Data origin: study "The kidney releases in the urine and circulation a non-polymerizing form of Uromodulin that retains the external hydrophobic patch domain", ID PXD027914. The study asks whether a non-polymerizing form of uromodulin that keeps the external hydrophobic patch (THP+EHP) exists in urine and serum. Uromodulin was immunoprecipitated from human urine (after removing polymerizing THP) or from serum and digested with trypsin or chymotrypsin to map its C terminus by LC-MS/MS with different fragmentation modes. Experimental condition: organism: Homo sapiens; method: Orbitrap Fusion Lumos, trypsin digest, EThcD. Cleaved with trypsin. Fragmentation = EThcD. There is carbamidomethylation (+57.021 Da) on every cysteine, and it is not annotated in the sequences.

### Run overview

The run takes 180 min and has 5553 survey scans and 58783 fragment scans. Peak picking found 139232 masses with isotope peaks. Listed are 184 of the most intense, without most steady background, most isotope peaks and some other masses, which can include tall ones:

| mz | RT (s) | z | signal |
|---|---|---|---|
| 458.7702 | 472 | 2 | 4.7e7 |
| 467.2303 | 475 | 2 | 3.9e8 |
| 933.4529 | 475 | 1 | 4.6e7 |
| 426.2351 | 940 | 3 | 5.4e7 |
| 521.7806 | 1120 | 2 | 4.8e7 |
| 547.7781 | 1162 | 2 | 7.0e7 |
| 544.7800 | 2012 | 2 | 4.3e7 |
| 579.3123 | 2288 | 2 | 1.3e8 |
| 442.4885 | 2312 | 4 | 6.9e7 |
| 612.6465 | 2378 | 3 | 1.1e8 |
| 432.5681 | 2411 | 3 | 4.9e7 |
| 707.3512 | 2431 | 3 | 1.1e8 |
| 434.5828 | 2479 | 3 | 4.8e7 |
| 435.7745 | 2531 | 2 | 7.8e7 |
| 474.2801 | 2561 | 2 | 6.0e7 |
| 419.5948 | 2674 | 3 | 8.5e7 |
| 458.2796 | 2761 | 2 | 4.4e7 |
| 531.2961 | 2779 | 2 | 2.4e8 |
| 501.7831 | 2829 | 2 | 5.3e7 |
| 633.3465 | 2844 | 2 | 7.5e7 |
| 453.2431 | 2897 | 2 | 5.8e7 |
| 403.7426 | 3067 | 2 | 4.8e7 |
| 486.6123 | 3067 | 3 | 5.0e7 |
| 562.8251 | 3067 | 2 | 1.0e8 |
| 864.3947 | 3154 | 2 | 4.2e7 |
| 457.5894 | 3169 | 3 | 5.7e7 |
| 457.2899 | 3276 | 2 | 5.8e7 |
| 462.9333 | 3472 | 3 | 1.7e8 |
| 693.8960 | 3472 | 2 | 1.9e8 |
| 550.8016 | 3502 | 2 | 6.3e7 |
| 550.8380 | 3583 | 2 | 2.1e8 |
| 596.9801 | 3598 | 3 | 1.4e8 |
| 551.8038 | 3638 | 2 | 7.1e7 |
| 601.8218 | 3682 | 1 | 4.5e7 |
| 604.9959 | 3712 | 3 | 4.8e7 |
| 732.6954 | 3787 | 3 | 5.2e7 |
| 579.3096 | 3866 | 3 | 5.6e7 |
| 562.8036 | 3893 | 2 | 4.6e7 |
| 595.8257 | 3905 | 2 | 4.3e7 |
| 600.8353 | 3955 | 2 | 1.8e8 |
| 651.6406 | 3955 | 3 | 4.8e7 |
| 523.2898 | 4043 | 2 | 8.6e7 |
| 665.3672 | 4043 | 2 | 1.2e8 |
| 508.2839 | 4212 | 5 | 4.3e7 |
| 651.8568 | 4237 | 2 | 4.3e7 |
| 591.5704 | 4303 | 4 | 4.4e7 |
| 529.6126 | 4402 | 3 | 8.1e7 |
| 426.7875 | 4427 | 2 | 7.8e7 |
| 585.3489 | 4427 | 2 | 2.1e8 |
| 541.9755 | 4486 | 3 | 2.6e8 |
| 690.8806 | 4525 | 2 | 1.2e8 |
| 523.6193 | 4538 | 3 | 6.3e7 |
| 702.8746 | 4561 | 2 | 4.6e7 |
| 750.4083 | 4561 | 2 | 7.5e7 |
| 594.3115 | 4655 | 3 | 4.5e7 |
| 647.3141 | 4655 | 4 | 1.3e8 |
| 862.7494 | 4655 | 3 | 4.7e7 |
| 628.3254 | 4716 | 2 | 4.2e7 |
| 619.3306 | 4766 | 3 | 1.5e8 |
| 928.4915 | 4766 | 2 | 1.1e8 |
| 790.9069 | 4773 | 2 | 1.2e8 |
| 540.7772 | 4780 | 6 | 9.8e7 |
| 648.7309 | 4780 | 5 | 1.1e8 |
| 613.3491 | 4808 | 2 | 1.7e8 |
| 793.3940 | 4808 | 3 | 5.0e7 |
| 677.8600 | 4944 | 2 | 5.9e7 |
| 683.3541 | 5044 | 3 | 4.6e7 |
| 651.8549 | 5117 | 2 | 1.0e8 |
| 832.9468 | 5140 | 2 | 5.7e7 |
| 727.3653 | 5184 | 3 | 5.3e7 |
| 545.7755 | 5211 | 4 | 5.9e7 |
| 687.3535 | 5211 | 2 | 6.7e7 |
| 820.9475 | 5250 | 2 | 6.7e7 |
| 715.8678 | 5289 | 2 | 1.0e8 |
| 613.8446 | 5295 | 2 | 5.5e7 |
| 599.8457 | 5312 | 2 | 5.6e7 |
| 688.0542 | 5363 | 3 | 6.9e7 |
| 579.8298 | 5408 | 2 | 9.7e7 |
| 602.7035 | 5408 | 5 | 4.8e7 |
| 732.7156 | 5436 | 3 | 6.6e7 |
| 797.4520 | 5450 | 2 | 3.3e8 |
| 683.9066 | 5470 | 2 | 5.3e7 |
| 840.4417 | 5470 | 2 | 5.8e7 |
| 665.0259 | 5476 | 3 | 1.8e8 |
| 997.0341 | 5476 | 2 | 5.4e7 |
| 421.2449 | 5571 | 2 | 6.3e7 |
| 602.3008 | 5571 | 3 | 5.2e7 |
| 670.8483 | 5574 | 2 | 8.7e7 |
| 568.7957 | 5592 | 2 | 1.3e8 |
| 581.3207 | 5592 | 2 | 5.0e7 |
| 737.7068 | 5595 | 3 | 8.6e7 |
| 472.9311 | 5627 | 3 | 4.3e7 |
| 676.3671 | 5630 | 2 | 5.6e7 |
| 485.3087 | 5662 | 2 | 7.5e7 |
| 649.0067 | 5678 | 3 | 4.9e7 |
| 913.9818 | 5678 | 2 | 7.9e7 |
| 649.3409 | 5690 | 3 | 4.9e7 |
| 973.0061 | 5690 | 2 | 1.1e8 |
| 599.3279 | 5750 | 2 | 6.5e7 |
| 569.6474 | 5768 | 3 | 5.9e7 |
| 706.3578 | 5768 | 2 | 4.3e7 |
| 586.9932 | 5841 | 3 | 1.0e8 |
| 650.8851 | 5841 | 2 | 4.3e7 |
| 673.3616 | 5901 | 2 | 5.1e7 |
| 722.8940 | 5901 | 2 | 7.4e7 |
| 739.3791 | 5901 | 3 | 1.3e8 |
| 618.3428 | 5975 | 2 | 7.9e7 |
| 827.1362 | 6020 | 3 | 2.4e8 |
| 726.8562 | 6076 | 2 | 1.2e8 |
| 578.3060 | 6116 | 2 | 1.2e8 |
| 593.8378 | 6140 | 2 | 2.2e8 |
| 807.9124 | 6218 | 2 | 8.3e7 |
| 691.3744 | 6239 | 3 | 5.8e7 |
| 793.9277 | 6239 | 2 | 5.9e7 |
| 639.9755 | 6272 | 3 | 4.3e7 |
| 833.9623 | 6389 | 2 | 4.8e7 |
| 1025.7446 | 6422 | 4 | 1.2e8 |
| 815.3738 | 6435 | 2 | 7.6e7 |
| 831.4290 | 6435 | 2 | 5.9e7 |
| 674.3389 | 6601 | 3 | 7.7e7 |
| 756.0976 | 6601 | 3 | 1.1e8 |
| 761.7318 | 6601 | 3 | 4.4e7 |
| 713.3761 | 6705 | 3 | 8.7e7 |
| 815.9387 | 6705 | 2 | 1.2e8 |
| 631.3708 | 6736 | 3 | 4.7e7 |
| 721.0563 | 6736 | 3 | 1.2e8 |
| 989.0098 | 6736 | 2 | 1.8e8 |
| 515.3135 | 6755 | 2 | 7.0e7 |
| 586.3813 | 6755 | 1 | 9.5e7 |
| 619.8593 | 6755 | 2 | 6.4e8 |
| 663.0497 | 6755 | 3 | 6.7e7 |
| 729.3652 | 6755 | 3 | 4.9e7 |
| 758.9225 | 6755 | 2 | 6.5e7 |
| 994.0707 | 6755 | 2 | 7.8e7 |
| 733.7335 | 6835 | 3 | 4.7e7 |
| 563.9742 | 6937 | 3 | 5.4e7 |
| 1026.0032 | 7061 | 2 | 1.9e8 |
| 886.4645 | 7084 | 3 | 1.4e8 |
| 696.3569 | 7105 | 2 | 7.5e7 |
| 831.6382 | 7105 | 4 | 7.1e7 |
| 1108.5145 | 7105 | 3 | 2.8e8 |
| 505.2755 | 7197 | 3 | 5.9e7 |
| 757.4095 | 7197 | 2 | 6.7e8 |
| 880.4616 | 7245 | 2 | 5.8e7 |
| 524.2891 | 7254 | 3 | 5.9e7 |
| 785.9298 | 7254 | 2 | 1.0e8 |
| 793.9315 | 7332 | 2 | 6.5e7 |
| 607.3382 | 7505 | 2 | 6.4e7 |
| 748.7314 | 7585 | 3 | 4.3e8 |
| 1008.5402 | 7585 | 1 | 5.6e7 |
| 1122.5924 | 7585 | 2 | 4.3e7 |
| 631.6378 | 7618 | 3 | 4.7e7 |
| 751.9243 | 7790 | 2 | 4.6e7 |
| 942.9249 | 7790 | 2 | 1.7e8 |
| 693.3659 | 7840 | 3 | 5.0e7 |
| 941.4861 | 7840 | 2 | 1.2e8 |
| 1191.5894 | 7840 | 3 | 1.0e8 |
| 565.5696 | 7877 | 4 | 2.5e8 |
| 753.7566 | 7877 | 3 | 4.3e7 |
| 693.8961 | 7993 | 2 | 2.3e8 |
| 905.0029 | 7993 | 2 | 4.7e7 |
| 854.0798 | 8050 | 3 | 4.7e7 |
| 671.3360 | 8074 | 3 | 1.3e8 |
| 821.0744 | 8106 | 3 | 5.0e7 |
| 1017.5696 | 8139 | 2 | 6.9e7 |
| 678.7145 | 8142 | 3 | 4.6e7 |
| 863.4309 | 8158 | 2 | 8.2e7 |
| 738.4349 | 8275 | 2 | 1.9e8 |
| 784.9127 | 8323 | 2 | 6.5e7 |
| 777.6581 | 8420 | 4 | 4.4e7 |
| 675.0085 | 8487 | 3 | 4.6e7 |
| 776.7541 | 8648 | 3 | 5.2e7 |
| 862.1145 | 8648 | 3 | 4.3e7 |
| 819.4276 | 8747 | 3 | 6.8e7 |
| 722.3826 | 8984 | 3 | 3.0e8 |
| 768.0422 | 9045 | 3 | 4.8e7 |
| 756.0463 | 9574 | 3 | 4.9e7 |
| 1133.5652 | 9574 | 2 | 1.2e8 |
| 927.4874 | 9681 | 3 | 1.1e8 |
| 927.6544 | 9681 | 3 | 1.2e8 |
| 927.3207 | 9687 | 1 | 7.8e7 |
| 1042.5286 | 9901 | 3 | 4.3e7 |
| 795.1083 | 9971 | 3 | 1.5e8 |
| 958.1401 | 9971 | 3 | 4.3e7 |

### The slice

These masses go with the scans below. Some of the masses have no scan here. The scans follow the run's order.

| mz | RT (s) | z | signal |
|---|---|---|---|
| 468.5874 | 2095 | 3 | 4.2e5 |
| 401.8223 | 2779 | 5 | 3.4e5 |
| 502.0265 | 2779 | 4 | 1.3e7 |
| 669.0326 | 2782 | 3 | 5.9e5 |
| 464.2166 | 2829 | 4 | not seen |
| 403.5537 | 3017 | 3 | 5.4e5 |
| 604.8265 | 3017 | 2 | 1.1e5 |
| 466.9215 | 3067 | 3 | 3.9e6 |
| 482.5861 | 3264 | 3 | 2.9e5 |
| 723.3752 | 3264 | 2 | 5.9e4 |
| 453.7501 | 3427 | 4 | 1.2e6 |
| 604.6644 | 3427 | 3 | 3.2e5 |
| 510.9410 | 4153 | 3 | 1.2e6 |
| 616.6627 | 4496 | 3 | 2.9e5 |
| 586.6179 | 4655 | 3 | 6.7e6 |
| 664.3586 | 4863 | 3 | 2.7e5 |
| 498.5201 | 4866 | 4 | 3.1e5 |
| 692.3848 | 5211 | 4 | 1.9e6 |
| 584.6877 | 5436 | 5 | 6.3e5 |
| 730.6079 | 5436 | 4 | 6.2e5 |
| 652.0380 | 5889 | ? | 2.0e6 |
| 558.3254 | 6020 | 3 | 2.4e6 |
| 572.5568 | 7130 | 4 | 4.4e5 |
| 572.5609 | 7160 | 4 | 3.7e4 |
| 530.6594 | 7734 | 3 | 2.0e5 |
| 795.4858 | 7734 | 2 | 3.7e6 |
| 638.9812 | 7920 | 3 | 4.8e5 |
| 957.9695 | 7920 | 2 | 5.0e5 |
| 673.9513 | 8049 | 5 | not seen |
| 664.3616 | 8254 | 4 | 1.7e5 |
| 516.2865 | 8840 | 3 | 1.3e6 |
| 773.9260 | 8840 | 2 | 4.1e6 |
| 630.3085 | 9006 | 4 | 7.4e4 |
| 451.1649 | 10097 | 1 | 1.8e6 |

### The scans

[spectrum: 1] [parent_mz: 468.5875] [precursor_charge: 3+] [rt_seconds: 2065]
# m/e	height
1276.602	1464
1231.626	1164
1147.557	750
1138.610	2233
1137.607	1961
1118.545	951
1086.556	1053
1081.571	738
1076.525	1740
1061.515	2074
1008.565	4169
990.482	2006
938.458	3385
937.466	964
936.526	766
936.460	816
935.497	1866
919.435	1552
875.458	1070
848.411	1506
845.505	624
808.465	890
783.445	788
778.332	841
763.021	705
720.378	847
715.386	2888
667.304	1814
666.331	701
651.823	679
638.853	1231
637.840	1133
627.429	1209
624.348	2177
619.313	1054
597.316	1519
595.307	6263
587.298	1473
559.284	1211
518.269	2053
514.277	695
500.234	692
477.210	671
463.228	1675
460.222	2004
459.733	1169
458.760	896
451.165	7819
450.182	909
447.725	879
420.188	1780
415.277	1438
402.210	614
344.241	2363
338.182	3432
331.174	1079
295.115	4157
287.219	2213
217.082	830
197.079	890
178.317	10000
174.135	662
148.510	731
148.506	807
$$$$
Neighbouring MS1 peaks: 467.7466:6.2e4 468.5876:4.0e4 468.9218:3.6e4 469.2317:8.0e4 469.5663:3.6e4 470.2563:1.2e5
Peak annotations:
mz,ion
1008.565,c9
344.241,c3
1138.610,c10 isotope
287.219,c2
1061.515,z9
990.482,z8
1137.607,c10
415.277,c4
627.429,c6
1231.626,z11
637.840,c11^2+
1118.545,z10
778.332,z6
174.135,c1
845.505,c8
Putative peptide: RLGALVAM(ox)YEHK
Certainty: near certain, 99%
Next best: none in contention

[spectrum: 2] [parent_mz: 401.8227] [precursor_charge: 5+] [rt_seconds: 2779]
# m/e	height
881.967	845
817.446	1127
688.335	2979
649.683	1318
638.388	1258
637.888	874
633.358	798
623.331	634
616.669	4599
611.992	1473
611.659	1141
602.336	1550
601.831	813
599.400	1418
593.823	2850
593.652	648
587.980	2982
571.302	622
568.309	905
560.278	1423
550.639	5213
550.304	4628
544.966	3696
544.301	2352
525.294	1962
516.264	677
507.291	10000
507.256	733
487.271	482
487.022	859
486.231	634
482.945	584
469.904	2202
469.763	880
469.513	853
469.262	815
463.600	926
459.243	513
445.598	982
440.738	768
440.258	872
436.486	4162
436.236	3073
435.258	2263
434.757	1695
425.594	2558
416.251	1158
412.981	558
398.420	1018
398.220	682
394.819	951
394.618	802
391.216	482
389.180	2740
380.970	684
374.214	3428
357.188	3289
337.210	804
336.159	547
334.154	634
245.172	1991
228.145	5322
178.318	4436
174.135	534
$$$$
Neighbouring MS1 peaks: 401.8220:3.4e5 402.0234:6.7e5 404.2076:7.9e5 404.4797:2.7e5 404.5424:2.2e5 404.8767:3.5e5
Peak annotations:
mz,ion
507.291,y13^3+
228.145,b2
550.639,y14^3+ isotope
550.304,y14^3+
616.669,c16^3+
544.966,z14^3+
374.214,c3
357.188,b3
587.980,z15^3+
688.335,c6
469.904,c12^3+
245.172,c2
611.992,z16^3+ isotope
560.278,c5
599.400,z5
611.659,z16^3+
398.420,p-NH3^5+
445.598,y11^3+
440.258,z11^3+
337.210,y8^3+
507.256,c9^2+
398.220,p-H2O^5+
486.231,b4
571.302,c10^2+
482.945,z12^3+
336.159,b6^2+
174.135,c1
Putative peptide: RAEEGQDPIKEHLLLTR
Certainty: very likely, 95%
Next best: none in contention

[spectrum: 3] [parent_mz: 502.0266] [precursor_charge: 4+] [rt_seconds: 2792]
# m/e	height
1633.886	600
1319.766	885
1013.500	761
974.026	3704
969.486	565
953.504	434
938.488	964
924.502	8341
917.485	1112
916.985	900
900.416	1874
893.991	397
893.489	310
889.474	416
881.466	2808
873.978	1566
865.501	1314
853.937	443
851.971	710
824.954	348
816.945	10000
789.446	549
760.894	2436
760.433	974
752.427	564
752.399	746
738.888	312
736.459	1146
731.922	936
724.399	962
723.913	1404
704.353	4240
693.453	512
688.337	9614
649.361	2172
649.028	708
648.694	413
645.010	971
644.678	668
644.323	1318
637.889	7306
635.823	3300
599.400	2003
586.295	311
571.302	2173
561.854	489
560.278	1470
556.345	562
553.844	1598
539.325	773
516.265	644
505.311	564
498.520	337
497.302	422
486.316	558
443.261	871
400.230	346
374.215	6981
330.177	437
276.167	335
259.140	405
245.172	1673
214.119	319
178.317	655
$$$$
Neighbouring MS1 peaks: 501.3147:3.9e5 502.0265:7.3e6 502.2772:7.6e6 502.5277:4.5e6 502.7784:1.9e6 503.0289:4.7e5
Same neutral mass as scan 2, at another charge and at about the same time. Recurring here: that scan's c2, c3, c5, c6, c10^2+ and z5.
Peak annotations:
mz,ion
816.945,z14^2+
688.337,c6
924.502,c16^2+
374.215,c3
704.353,c12^2+
635.823,c11^2+
881.466,z15^2+
760.894,c13^2+
571.302,c10^2+
599.400,z5
900.416,c8
245.172,c2
553.844,z9^2+
873.978,c15^2+
560.278,c5
723.913,z12^2+
865.501,z7
736.459,z6
917.485,z16^2+ isotope
760.433,y13^2+
731.922,y12^2+
916.985,z16^2+
1319.766,z11+H
1013.500,c9
1633.886,z14+H
505.311,y8^2+
752.427,z13^2+
486.316,z4
561.854,y9^2+
497.302,z8^2+
889.474,y15^2+
259.140,y2-NH3
824.954,y14^2+
276.167,y2
Putative peptide: RAEEGQDPIKEHLLLTR
Certainty: near certain, 99%
Next best: none in contention

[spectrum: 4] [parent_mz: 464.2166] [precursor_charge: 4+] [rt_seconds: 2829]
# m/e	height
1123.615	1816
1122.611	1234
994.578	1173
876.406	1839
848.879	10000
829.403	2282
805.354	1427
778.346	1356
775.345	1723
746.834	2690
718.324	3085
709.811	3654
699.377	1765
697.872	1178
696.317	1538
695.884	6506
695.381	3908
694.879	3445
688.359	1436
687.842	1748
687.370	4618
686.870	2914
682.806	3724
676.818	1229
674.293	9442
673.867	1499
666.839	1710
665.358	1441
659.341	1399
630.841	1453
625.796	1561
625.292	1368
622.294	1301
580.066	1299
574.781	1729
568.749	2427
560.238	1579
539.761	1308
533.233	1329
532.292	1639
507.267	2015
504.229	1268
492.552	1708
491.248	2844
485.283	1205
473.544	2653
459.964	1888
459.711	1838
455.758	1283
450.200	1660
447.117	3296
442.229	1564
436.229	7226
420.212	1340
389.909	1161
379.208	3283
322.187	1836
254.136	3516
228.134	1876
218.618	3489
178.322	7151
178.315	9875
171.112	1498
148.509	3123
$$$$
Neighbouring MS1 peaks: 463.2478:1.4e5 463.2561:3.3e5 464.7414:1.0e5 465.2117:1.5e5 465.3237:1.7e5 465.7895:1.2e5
Peak annotations:
mz,ion
848.879,c16^2+
674.293,b12^2+
436.229,y4
682.806,c12^2+
709.811,b13^2+
254.136,y5^2+
218.618,y4^2+
379.208,y3
718.324,c13^2+
491.248,z5
746.834,c14^2+
473.544,b13^3+
568.749,c10^2+
507.267,y5
459.964,p-H2O^4+ isotope
459.711,p-H2O^4+
322.187,y2
775.345,c15^2+
492.552,b14^3+
560.238,b10^2+
625.796,c11^2+ isotope
805.354,z15^2+
625.292,c11^2+
778.346,c6
420.212,z4
533.233,c9^2+
622.294,y6
504.229,c4
Putative peptide: IDEEHHAESALDAGGFR
Certainty: near certain, 99%
Next best: none in contention

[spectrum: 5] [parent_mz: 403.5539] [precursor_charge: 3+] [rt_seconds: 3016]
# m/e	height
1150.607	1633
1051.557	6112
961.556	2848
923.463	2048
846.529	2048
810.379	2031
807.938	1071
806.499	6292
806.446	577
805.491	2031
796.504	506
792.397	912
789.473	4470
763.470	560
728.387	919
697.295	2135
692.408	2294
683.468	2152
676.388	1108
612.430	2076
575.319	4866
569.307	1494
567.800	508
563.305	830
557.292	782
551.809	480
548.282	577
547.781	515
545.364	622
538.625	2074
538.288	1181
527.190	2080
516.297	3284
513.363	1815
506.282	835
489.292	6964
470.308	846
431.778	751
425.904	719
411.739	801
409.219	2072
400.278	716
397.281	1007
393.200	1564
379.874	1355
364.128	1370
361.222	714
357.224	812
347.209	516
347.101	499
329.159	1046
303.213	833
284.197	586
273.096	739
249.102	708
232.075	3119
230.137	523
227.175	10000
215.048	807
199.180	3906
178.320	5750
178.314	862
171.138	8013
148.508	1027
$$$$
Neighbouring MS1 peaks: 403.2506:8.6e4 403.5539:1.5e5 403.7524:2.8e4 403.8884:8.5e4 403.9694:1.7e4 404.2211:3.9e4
Peak annotations:
mz,ion
489.292,y8^2+
1051.557,c9
232.075,b2
961.556,z8
683.468,z6
697.295,c6
527.190,c4
612.430,z5
846.529,z7
923.463,c8
810.379,c7
513.363,z4
569.307,y9^2+
364.128,c3
379.874,y9^3+
397.281,internal AVLL
303.213,y2
431.778,y7^2+
400.278,z3
249.102,c2
284.197,internal AVL
347.101,b3
Putative peptide: ACDYAVLLKR
Certainty: near certain, 99%
Next best: none in contention

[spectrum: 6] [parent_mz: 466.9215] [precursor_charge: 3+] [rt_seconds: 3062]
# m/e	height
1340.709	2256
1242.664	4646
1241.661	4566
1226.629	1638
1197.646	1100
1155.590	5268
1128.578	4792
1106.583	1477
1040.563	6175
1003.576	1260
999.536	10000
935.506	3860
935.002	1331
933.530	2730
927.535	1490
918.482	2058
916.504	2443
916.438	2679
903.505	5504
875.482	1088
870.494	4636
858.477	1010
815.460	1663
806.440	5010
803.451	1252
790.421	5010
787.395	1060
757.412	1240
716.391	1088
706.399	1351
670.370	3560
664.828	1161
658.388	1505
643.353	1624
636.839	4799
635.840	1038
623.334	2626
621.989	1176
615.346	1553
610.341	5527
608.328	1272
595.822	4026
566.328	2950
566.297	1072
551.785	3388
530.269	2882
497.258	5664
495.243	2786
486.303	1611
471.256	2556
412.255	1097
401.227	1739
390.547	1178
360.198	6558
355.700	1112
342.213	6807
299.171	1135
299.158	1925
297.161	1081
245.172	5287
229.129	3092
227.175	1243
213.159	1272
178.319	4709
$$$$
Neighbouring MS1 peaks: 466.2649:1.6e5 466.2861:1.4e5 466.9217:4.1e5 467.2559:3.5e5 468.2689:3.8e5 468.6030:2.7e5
Peak annotations:
mz,ion
999.536,c8
360.198,c3
1040.563,z8
497.258,c4
610.341,c5
903.505,z7
245.172,c2
1155.590,z9
790.421,z6
806.440,y6
1128.578,c9
1242.664,c10 isotope
870.494,c7
1241.661,c10
530.269,z4
401.227,z3
1226.629,z10
643.353,z5
757.412,c6
297.161,b5^2+
Putative peptide: RADHIFIEELR
Certainty: near certain, 99%
Next best: none in contention

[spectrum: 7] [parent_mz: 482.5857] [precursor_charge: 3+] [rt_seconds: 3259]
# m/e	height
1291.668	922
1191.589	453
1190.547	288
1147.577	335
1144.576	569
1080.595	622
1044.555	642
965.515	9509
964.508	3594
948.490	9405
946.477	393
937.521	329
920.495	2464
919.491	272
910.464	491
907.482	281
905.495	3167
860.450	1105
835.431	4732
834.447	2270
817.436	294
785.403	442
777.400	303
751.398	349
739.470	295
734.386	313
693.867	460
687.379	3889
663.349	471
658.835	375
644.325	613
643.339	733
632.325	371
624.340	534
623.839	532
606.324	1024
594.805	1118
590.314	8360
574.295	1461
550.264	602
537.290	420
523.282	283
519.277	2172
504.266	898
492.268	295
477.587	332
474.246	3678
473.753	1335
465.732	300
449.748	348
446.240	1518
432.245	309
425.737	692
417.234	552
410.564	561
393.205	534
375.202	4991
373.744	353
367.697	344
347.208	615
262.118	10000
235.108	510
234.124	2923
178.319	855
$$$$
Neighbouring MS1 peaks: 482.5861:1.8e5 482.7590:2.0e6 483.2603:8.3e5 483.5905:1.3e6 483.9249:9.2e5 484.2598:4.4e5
Peak annotations:
mz,ion
965.515,y9-H2O
606.324,y11^2+
1080.595,z10
1144.576,c10
235.108,b2
910.464,c8
537.290,z5
658.835,c12^2+
492.268,y9^2+
Putative peptide: YADLGPLYHPTAK
Certainty: very likely, 90%
Next best: none in contention
Likely interfering peptide: NFLASDLGK (2+, m/z 482.76): b2 262.118, b3 375.202, y4 432.245, b4 446.240, y5 519.277, y6 590.314

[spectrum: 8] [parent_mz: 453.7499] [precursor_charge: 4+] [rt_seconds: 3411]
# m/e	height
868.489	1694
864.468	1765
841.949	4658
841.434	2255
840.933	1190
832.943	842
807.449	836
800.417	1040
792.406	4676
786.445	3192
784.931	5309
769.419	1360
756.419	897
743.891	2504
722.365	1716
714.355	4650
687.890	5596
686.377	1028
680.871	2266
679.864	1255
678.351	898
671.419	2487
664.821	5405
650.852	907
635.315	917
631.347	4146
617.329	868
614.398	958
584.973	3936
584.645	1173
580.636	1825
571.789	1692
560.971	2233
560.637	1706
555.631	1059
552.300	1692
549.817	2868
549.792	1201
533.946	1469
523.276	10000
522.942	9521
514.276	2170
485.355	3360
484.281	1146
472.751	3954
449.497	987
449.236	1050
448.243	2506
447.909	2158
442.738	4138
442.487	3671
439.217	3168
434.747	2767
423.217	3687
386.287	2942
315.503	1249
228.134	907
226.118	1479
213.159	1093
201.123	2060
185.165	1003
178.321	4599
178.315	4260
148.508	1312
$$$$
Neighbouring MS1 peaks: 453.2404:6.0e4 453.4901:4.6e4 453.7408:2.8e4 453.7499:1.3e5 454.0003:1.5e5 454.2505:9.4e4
Peak annotations:
mz,ion
687.890,c13^2+
664.821,z13^2+
784.931,c15^2+
792.406,z15^2+
841.949,c16^2+
714.355,z14^2+
631.347,c12^2+
472.751,y9^2+
423.217,y8^2+
485.355,c4
786.445,c7
439.217,z4
386.287,c3
549.817,c11^2+
434.747,b8^2+
671.419,c6
841.434,y16-NH3^2+
514.276,z10^2+
722.365,y14^2+
868.489,b8
552.300,z5
571.789,z11^2+
533.946,y15^3+
769.419,b7
315.503,y9^3+
484.281,b9^2+
213.159,b2
800.417,y15^2+
185.165,a2
614.398,c5
756.419,c14^2+
Putative peptide: LVRVEGDVVGGYLHGNK
Certainty: near certain, 99%
Next best: none in contention

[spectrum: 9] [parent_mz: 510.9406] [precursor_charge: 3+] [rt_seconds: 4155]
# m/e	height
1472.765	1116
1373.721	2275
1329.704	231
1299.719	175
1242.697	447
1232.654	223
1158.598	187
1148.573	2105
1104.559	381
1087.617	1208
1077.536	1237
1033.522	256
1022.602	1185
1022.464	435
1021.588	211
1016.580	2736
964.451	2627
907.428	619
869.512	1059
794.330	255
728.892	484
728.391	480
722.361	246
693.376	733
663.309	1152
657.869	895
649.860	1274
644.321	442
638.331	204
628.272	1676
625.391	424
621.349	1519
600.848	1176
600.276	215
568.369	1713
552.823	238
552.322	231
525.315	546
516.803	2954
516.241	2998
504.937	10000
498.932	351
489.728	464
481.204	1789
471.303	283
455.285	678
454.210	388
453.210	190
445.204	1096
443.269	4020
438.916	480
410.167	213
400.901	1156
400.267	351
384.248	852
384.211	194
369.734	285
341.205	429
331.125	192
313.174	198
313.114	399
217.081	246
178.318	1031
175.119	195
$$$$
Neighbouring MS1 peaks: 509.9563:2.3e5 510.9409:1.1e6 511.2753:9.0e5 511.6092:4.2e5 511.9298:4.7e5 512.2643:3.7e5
Peak annotations:
mz,ion
504.937,p-H2O^3+
443.269,y8^2+
516.241,c6
516.803,y9^2+
1016.580,z9
964.451,c10
1373.721,c14
1148.573,c12
481.204,b6-H2O
568.369,z5
628.272,b7-H2O
621.349,z12^2+
649.860,z13^2+
1077.536,c11
1087.617,z10
600.848,y11^2+
663.309,c7
445.204,c5
869.512,z8
657.869,y13^2+
384.248,z3
693.376,z14^2+
455.285,z4
907.428,c9
438.916,y13^3+
1242.697,z12+H
625.391,z6
313.114,b4-H2O
400.267,y3
369.734,y7^2+
471.303,y4
217.081,b2
552.823,y10^2+ isotope
552.322,y10^2+
410.167,b5-H2O
175.119,y1
331.125,b4
1299.719,z13+H
Putative peptide: ESGGPAFFPGLAKPR
Certainty: near certain, 99%
Next best: none in contention

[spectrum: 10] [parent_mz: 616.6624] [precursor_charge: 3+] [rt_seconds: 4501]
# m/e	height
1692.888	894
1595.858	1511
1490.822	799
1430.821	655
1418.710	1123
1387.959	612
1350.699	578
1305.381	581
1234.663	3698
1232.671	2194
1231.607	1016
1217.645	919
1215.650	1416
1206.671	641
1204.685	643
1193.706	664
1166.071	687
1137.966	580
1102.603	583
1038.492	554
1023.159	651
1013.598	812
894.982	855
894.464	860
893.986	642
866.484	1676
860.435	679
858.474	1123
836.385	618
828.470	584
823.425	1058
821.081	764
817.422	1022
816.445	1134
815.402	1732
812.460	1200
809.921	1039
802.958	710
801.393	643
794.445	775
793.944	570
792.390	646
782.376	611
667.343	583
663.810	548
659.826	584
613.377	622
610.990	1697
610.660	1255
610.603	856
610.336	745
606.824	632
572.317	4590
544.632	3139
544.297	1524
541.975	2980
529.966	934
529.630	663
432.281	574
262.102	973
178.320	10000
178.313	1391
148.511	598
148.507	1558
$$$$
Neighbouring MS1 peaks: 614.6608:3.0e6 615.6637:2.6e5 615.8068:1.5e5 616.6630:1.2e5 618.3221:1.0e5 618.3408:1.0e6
Peak annotations:
mz,ion
610.990,p-NH3^3+
866.484,c17^2+
610.660,p-H2O^3+
1418.710,z14+H
817.422,y16^2+
262.102,y2
1013.598,c10
1490.822,c15
794.445,b16^2+ isotope
836.385,z8
432.281,c4
793.944,b16^2+
Putative peptide: ITSLTAKPPSAPPPDIQD
Certainty: toss-up, 45%
Next best: ITSLTAKPPSAPPPDLQD (toss-up, 45%)

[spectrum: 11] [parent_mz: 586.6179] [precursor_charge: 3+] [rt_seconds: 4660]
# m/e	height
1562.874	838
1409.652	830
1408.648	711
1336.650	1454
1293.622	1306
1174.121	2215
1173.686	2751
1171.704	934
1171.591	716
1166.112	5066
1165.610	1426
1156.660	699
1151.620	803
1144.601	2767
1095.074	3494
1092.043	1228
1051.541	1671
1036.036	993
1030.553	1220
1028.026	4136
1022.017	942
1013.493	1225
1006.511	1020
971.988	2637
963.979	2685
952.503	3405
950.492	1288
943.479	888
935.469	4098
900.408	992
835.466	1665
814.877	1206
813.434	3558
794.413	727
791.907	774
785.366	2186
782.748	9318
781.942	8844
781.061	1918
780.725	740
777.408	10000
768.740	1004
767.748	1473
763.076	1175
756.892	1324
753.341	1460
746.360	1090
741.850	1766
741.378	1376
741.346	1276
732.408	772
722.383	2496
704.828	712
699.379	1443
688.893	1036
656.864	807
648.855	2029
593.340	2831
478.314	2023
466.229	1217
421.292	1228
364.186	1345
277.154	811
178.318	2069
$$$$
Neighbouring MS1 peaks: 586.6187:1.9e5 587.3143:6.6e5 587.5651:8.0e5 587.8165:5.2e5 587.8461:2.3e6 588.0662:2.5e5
Peak annotations:
mz,ion
741.850,y13^2+ isotope
753.341,c7
1336.650,c12
1293.622,z11
741.346,y13^2+
1013.493,c9
466.229,c4
814.877,c14^2+
746.360,z6
1006.511,z8
900.408,c8
1409.652,z12+H
277.154,b2
704.828,z12^2+
1408.648,z12
Putative peptide: LYGDSAEFLSVHEYK
Certainty: very likely, 90%
Next best: none in contention

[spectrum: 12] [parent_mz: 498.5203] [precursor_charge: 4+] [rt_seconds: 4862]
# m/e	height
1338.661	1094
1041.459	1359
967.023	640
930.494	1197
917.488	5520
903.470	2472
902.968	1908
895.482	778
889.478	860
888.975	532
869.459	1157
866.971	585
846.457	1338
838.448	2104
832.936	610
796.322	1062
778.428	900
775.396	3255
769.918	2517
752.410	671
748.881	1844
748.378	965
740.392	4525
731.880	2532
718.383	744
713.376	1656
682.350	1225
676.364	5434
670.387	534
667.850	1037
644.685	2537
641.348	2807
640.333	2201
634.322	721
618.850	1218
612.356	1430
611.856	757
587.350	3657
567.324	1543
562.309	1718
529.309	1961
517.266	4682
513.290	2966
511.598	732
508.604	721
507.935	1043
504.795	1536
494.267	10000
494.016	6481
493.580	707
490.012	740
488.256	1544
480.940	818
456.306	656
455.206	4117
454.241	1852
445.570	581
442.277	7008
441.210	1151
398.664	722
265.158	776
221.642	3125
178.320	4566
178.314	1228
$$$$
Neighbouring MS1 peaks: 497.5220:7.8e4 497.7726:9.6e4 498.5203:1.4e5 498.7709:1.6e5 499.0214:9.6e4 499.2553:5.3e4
Peak annotations:
mz,ion
494.267,p-NH3^4+
442.277,y4
494.016,p-H2O^4+
917.488,c17^2+
676.364,c12^2+
517.266,b14^3+
740.392,c13^2+
775.396,b14^2+
221.642,y4^2+
513.290,z5
641.348,z6
731.880,b13^2+
769.918,z14^2+
903.470,z16^2+ isotope
838.448,z15^2+
529.309,y5
902.968,z16^2+
454.241,c4
562.309,c10^2+
713.376,z13^2+
488.256,b13^3+
567.324,c5
504.795,c9^2+
846.457,y15^2+
682.350,c6
618.850,c11^2+
869.459,z8
667.850,b12^2+
889.478,c16^2+ isotope
265.158,y5^2+
445.570,b12^3+
888.975,c16^2+
Putative peptide: GLEHLDKVVDIDQSPIGR
Certainty: near certain, 99%
Next best: none in contention

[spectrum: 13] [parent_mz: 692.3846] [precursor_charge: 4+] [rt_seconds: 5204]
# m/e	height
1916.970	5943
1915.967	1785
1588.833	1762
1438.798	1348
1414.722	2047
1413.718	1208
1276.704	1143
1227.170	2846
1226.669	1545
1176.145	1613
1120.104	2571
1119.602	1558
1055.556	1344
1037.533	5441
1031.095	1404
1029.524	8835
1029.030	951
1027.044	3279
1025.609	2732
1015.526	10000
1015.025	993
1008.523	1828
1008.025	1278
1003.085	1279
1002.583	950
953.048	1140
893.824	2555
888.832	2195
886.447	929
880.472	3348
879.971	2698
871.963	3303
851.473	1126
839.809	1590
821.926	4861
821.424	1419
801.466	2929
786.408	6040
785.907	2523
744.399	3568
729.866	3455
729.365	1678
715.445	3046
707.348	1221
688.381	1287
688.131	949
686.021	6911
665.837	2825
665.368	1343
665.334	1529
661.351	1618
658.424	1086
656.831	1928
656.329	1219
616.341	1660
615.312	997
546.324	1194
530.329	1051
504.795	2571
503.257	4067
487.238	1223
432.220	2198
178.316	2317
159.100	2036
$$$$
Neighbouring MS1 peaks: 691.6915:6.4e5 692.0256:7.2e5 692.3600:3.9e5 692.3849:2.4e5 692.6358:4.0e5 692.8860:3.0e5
Peak annotations: nothing assigned
Putative peptide: no peptide assigned

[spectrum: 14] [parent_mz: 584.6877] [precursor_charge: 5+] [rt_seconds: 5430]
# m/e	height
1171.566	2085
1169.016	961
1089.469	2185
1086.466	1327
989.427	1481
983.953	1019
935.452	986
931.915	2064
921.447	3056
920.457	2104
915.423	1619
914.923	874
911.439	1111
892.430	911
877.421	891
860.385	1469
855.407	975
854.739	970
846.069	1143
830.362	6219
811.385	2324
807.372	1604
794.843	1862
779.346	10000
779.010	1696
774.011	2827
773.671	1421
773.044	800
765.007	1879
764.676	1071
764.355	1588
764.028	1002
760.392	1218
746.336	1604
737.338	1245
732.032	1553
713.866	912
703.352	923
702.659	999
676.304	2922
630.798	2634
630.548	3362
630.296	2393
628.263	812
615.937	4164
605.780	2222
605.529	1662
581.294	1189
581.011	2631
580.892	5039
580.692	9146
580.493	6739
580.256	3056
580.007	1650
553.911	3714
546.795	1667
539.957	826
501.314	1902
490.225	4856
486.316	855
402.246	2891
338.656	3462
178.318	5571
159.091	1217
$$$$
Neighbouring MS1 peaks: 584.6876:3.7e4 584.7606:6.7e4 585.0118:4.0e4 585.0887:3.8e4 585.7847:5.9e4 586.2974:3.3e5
Peak annotations:
mz,ion
921.447,c23^3+
402.246,y3
774.011,b19^3+
501.314,y4
546.795,z9^2+
915.423,c15^2+ isotope
760.392,c7
159.091,imm. W
764.028,z18^3+
914.923,c15^2+
Putative peptide: TAGIDREHLTQWCNEHGWQVVLNR
Certainty: very likely, 90%
Next best: none in contention

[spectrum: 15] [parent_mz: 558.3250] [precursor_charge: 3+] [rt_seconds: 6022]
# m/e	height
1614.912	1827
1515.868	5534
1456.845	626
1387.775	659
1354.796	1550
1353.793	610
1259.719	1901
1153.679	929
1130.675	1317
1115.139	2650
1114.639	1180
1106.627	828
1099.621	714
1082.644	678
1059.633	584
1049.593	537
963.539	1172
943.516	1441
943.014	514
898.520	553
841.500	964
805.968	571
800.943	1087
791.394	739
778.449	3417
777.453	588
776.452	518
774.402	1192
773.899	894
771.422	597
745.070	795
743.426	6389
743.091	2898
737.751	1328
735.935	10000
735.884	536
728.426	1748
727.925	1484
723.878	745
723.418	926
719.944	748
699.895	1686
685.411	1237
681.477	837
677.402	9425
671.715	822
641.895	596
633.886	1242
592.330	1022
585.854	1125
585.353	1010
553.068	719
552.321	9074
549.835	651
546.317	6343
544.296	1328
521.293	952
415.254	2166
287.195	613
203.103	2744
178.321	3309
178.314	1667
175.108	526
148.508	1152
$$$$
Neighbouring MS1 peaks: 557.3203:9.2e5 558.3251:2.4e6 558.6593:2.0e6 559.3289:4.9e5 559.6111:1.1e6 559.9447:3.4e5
Peak annotations:
mz,ion
735.935,y15^2+
677.402,z14^2+
552.321,p-H2O^3+
1515.868,c16
778.449,z16^2+
203.103,b2
415.254,z4
1259.719,c13
728.426,z15^2+ isotope
1354.796,z14+H
727.925,z15^2+
544.296,z5
1130.675,c12
633.886,z13^2+
685.411,y14^2+
585.854,y12^2+ isotope
592.330,c6
585.353,y12^2+
841.500,z8
521.293,c5
1153.679,z12
1082.644,z11
1387.775,c15
549.835,y11^2+
287.195,z2
1353.793,z14
641.895,y13^2+
777.453,y16-H2O^2+
1059.633,c11
898.520,z9
175.108,a2
776.452,c8
Putative peptide: TTTSIALAGLLAEAGKR
Certainty: near certain, 99%
Next best: none in contention

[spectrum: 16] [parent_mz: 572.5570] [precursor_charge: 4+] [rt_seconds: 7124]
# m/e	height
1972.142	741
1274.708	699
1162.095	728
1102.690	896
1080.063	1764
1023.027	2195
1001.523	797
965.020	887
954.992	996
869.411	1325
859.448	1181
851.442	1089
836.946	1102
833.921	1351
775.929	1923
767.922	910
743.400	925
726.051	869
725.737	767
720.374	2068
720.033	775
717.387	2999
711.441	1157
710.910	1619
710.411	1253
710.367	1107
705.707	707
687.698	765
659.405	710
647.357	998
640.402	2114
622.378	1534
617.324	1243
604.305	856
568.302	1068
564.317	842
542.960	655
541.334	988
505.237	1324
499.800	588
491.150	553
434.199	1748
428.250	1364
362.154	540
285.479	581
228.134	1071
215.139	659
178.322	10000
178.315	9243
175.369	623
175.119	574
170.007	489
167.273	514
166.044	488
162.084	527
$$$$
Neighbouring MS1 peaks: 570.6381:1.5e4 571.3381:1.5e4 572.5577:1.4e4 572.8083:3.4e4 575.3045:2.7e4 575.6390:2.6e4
Peak annotations:
mz,ion
1023.027,c20^2+
775.929,y15^2+
710.910,z14^2+ isotope
622.378,z6
833.921,c16^2+
869.411,c8
710.411,z14^2+
617.324,c6
228.134,b2
568.302,p-NH3^4+
767.922,z15^2+
965.020,z19^2+
Putative peptide: INDSLGHDAGDQLLTVLAGHIK
Certainty: very likely, 90%
Next best: none in contention

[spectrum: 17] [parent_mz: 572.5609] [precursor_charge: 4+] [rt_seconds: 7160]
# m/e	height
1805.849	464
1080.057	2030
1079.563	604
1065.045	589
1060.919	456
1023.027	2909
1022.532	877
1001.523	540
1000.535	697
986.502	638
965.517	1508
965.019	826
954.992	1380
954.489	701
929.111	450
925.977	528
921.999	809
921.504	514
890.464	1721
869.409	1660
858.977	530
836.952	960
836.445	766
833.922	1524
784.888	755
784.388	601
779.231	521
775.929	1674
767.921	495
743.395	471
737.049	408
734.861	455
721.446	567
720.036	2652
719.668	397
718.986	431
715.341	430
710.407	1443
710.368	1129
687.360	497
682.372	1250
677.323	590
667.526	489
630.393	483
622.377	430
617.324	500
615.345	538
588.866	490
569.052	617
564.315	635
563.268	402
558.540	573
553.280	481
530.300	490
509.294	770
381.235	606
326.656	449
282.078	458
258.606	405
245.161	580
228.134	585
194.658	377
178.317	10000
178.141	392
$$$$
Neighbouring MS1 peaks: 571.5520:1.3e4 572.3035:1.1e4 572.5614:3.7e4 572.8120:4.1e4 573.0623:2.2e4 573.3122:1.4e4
The same precursor as scan 16. Shared peaks include that scan's c8, c16^2+, c20^2+, y15^2+, z6, z14^2+, z15^2+ and z19^2+.
Peak annotations:
mz,ion
1023.027,c20^2+
890.464,c17^2+
775.929,y15^2+
869.409,c8
833.922,c16^2+
965.517,z19^2+ isotope
710.407,z14^2+
954.992,c19^2+ isotope
836.952,z16^2+ isotope
1022.532,z20^2+
965.019,z19^2+
921.999,z18^2+ isotope
509.294,z5
836.445,z16^2+
784.888,c15^2+ isotope
954.489,c19^2+
381.235,z3
1079.563,c21^2+
784.388,c15^2+
677.323,c13^2+
228.134,b2
245.161,c2
721.446,z7
925.977,c18^2+
921.504,z18^2+
617.324,c6
687.360,y20^3+
767.921,z15^2+
588.866,z11^2+
622.377,z6
Putative peptide: INDSLGHDAGDQLLTVLAGHIK
Certainty: very likely, 90%
Next best: none in contention

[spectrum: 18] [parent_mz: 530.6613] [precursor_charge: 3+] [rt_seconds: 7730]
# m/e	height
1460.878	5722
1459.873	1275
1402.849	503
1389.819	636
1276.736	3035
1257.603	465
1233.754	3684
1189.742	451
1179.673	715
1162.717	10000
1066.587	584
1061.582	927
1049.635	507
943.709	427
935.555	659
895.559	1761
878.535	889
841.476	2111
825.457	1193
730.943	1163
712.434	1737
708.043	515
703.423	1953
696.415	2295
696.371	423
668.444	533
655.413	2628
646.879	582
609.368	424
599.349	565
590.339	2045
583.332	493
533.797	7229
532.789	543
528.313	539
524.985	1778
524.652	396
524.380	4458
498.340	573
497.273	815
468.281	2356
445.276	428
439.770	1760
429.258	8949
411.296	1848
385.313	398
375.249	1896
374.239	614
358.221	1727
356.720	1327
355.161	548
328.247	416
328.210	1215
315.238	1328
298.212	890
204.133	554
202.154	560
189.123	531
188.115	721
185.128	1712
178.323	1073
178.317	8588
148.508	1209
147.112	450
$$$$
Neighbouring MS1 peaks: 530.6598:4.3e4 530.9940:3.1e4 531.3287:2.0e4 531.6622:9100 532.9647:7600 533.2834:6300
Peak annotations:
mz,ion
1162.717,c11
429.258,z5
533.797,y11^2+
1460.878,c15
524.380,b5
1233.754,c12
1276.736,z13
655.413,y7
696.415,z8
841.476,y9
590.339,y12^2+
703.423,y14^2+
411.296,b4
524.985,p-NH3^3+
895.559,c8
712.434,y8
358.221,z4
185.128,b2
315.238,c3
356.720,y8^2+
1459.873,c15-H
328.210,y7^2+
825.457,z9
298.212,b3
878.535,b8
188.115,z2
1179.673,y12
935.555,b9
1389.819,z14
374.239,y4
1066.587,y11
646.879,y13^2+
202.154,c2
204.133,y2
355.161,internal PQE
189.123,z2+H
1049.635,c10
1402.849,c14-H
147.112,y1
445.276,y5
524.652,p-H2O^3+
Putative peptide: IALLLPQEGPLAAVGK
Certainty: near certain, 99%
Next best: none in contention

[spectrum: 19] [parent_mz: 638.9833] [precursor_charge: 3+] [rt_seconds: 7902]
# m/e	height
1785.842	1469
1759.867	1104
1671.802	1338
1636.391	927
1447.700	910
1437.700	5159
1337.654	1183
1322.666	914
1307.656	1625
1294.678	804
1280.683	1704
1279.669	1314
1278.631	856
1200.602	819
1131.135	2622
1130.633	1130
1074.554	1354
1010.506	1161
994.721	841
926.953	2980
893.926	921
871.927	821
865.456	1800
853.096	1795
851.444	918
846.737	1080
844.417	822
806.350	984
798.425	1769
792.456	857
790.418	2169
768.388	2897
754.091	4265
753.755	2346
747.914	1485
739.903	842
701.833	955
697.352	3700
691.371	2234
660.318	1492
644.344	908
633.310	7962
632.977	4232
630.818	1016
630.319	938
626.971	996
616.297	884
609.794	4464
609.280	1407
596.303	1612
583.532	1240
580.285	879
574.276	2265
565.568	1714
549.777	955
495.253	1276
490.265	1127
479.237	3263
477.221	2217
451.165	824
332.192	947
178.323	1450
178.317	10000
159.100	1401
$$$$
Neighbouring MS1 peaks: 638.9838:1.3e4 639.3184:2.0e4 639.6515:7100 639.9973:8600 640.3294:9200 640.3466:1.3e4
Peak annotations:
mz,ion
633.310,p-NH3^3+
1437.700,c13
632.977,p-H2O^3+
697.352,y6
479.237,z4
768.388,y7
865.456,z8
1307.656,z12
596.303,y5
1785.842,c16
609.280,c5
1671.802,c15
495.253,y4
1010.506,y9
806.350,b7
332.192,y3
580.285,z5
Putative peptide: MNQAFDVVELATTYANK
Certainty: near certain, 99%
Next best: none in contention

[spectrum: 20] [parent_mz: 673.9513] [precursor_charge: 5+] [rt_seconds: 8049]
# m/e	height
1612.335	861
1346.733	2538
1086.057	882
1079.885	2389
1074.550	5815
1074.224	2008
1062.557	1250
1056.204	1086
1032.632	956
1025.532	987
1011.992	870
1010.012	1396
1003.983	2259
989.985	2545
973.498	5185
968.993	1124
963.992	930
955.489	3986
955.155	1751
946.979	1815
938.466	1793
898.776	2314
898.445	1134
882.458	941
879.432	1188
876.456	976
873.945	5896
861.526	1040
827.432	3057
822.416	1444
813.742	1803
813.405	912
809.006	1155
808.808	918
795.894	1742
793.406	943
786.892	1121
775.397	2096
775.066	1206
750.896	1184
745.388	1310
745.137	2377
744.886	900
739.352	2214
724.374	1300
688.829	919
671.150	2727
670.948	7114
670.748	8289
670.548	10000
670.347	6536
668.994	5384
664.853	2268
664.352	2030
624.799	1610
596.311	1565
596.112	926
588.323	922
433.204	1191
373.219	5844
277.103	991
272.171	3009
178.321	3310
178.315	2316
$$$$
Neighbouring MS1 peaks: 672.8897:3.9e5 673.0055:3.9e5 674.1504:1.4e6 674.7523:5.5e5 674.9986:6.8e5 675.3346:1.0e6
Peak annotations: nothing assigned
Putative peptide: no peptide assigned

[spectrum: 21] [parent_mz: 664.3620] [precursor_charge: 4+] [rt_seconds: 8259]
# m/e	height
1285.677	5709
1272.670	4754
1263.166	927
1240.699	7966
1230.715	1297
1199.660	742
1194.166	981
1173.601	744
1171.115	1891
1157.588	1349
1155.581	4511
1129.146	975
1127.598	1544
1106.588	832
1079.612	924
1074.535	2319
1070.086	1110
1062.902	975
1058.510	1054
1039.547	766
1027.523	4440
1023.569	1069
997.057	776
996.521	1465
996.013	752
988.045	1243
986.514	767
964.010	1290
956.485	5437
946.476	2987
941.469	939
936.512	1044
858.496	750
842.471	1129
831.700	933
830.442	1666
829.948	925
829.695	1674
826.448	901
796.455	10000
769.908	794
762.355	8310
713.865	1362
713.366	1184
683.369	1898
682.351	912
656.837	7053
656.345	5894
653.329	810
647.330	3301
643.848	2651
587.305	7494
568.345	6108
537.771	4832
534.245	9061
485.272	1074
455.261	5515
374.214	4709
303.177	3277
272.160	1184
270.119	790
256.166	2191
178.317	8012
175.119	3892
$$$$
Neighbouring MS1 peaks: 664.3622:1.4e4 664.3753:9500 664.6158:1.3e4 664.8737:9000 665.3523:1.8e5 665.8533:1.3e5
Peak annotations:
mz,ion
1171.115,c22^2+
1127.598,c21^2+
713.865,c13^2+ isotope
1230.715,z12
964.010,c18^2+
713.366,c13^2+
1070.086,c20^2+
1129.146,z22^2+
941.469,c9
1263.166,c24^2+
1079.612,z21^2+
682.351,c6
826.448,c15^2+
769.908,c14^2+
270.119,c2
Putative peptide: HDEVLAATSHLPHLLAFGLVDSLAK
Certainty: very likely, 90%
Next best: none in contention

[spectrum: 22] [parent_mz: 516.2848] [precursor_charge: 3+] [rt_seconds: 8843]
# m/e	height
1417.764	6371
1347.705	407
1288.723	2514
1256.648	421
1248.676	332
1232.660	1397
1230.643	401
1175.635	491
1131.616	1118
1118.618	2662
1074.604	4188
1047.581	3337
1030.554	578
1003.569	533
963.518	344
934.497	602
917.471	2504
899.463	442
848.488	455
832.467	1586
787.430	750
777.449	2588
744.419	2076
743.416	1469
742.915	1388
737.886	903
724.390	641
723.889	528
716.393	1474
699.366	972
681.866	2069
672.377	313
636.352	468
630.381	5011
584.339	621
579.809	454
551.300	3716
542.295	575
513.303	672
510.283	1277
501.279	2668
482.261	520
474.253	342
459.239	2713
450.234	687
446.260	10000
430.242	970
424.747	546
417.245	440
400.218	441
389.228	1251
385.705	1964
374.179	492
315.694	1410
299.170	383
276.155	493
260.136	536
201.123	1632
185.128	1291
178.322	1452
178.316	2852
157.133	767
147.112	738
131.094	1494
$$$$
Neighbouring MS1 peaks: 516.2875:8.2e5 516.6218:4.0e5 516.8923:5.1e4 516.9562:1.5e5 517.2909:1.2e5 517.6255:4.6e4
Peak annotations:
mz,ion
446.260,y4
1417.764,c14
630.381,y6
1047.581,c10
501.279,z5
1118.618,c11
777.449,y7
1288.723,c13
917.471,b9
681.866,y13^2+
832.467,z8
131.094,z1
716.393,c7
315.694,y6^2+
1232.660,z12
185.128,b2
510.283,p-H2O^3+
389.228,y7^2+
1131.616,z11
699.366,b7
430.242,z4
157.133,a2
787.430,c8
147.112,y1
513.303,b5
584.339,b6
934.497,c9
1030.554,b10
424.747,y8^2+
260.136,z2
482.261,y9^2+
276.155,y2
1175.635,c12
848.488,y8
899.463,b9-H2O
400.218,b4
417.245,c4
1347.705,z13+H
299.170,b3
963.518,y9
474.253,z9^2+
1248.676,y12
Putative peptide: ALNTLADAFLAGIEK
Certainty: very likely, 90%
Next best: none in contention

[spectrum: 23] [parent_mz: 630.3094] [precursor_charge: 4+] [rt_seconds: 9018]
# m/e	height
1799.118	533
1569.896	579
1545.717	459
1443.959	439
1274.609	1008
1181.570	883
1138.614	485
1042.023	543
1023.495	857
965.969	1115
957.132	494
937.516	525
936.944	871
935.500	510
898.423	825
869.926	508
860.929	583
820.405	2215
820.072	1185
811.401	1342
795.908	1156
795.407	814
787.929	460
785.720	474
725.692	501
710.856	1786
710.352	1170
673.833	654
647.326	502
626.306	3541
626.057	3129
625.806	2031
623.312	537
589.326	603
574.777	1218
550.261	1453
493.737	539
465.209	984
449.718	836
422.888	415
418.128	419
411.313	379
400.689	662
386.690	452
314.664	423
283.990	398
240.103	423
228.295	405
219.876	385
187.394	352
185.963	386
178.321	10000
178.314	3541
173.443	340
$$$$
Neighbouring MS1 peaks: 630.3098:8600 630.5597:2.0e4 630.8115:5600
Peak annotations:
mz,ion
626.306,p-NH3^4+ isotope
626.057,p-NH3^4+
625.806,p-H2O^4+
710.856,y12^2+ isotope
550.261,y4
811.401,c14^2+
574.777,y9^2+
710.352,y12^2+
795.908,y14^2+ isotope
965.969,z17^2+
1274.609,c11
465.209,b7^2+
936.944,c16^2+
449.718,z7^2+
898.423,z7
795.407,y14^2+
400.689,b6^2+
673.833,z11^2+
1042.023,c18^2+
623.312,z10^2+
647.326,z5
Putative peptide: DWRNDIEGLGTLFSNHIPDYR
Certainty: near certain, 99%
Next best: none in contention

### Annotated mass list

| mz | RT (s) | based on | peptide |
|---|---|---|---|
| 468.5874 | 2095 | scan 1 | RLGALVAM(ox)YEHK |
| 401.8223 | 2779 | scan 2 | RAEEGQDPIKEHLLLTR |
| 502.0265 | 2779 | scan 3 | RAEEGQDPIKEHLLLTR |
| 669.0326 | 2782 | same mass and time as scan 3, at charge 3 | RAEEGQDPIKEHLLLTR |
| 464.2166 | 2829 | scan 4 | IDEEHHAESALDAGGFR |
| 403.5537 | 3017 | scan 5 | ACDYAVLLKR |
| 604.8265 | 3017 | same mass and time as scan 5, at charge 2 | ACDYAVLLKR |
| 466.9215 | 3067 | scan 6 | RADHIFIEELR |
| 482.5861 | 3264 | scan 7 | YADLGPLYHPTAK |
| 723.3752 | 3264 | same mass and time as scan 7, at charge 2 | YADLGPLYHPTAK |
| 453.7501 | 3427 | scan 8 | LVRVEGDVVGGYLHGNK |
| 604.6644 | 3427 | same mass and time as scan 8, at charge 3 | LVRVEGDVVGGYLHGNK |
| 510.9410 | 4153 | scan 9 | ESGGPAFFPGLAKPR |
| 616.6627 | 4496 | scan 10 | ITSLTAKPPSAPPPDIQD (I or L uncertain) |
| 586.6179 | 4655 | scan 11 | LYGDSAEFLSVHEYK |
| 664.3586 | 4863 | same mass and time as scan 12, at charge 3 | GLEHLDKVVDIDQSPIGR |
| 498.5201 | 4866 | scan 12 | GLEHLDKVVDIDQSPIGR |
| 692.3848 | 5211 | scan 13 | no label |
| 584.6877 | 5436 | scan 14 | TAGIDREHLTQWCNEHGWQVVLNR |
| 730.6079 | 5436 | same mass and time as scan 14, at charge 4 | TAGIDREHLTQWCNEHGWQVVLNR |
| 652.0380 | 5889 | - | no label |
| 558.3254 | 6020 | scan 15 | TTTSIALAGLLAEAGKR |
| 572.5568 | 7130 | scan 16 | INDSLGHDAGDQLLTVLAGHIK |
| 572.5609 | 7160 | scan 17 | INDSLGHDAGDQLLTVLAGHIK |
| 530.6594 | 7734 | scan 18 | IALLLPQEGPLAAVGK |
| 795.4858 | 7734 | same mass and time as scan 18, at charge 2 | IALLLPQEGPLAAVGK |
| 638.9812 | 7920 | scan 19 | MNQAFDVVELATTYANK |
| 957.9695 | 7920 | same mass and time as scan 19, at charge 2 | MNQAFDVVELATTYANK |
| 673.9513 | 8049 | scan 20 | no label |
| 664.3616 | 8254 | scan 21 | HDEVLAATSHLPHLLAFGLVDSLAK |
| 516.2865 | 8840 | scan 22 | ALNTLADAFLAGIEK |
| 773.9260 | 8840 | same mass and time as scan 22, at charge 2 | ALNTLADAFLAGIEK |
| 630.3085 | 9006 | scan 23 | DWRNDIEGLGTLFSNHIPDYR |
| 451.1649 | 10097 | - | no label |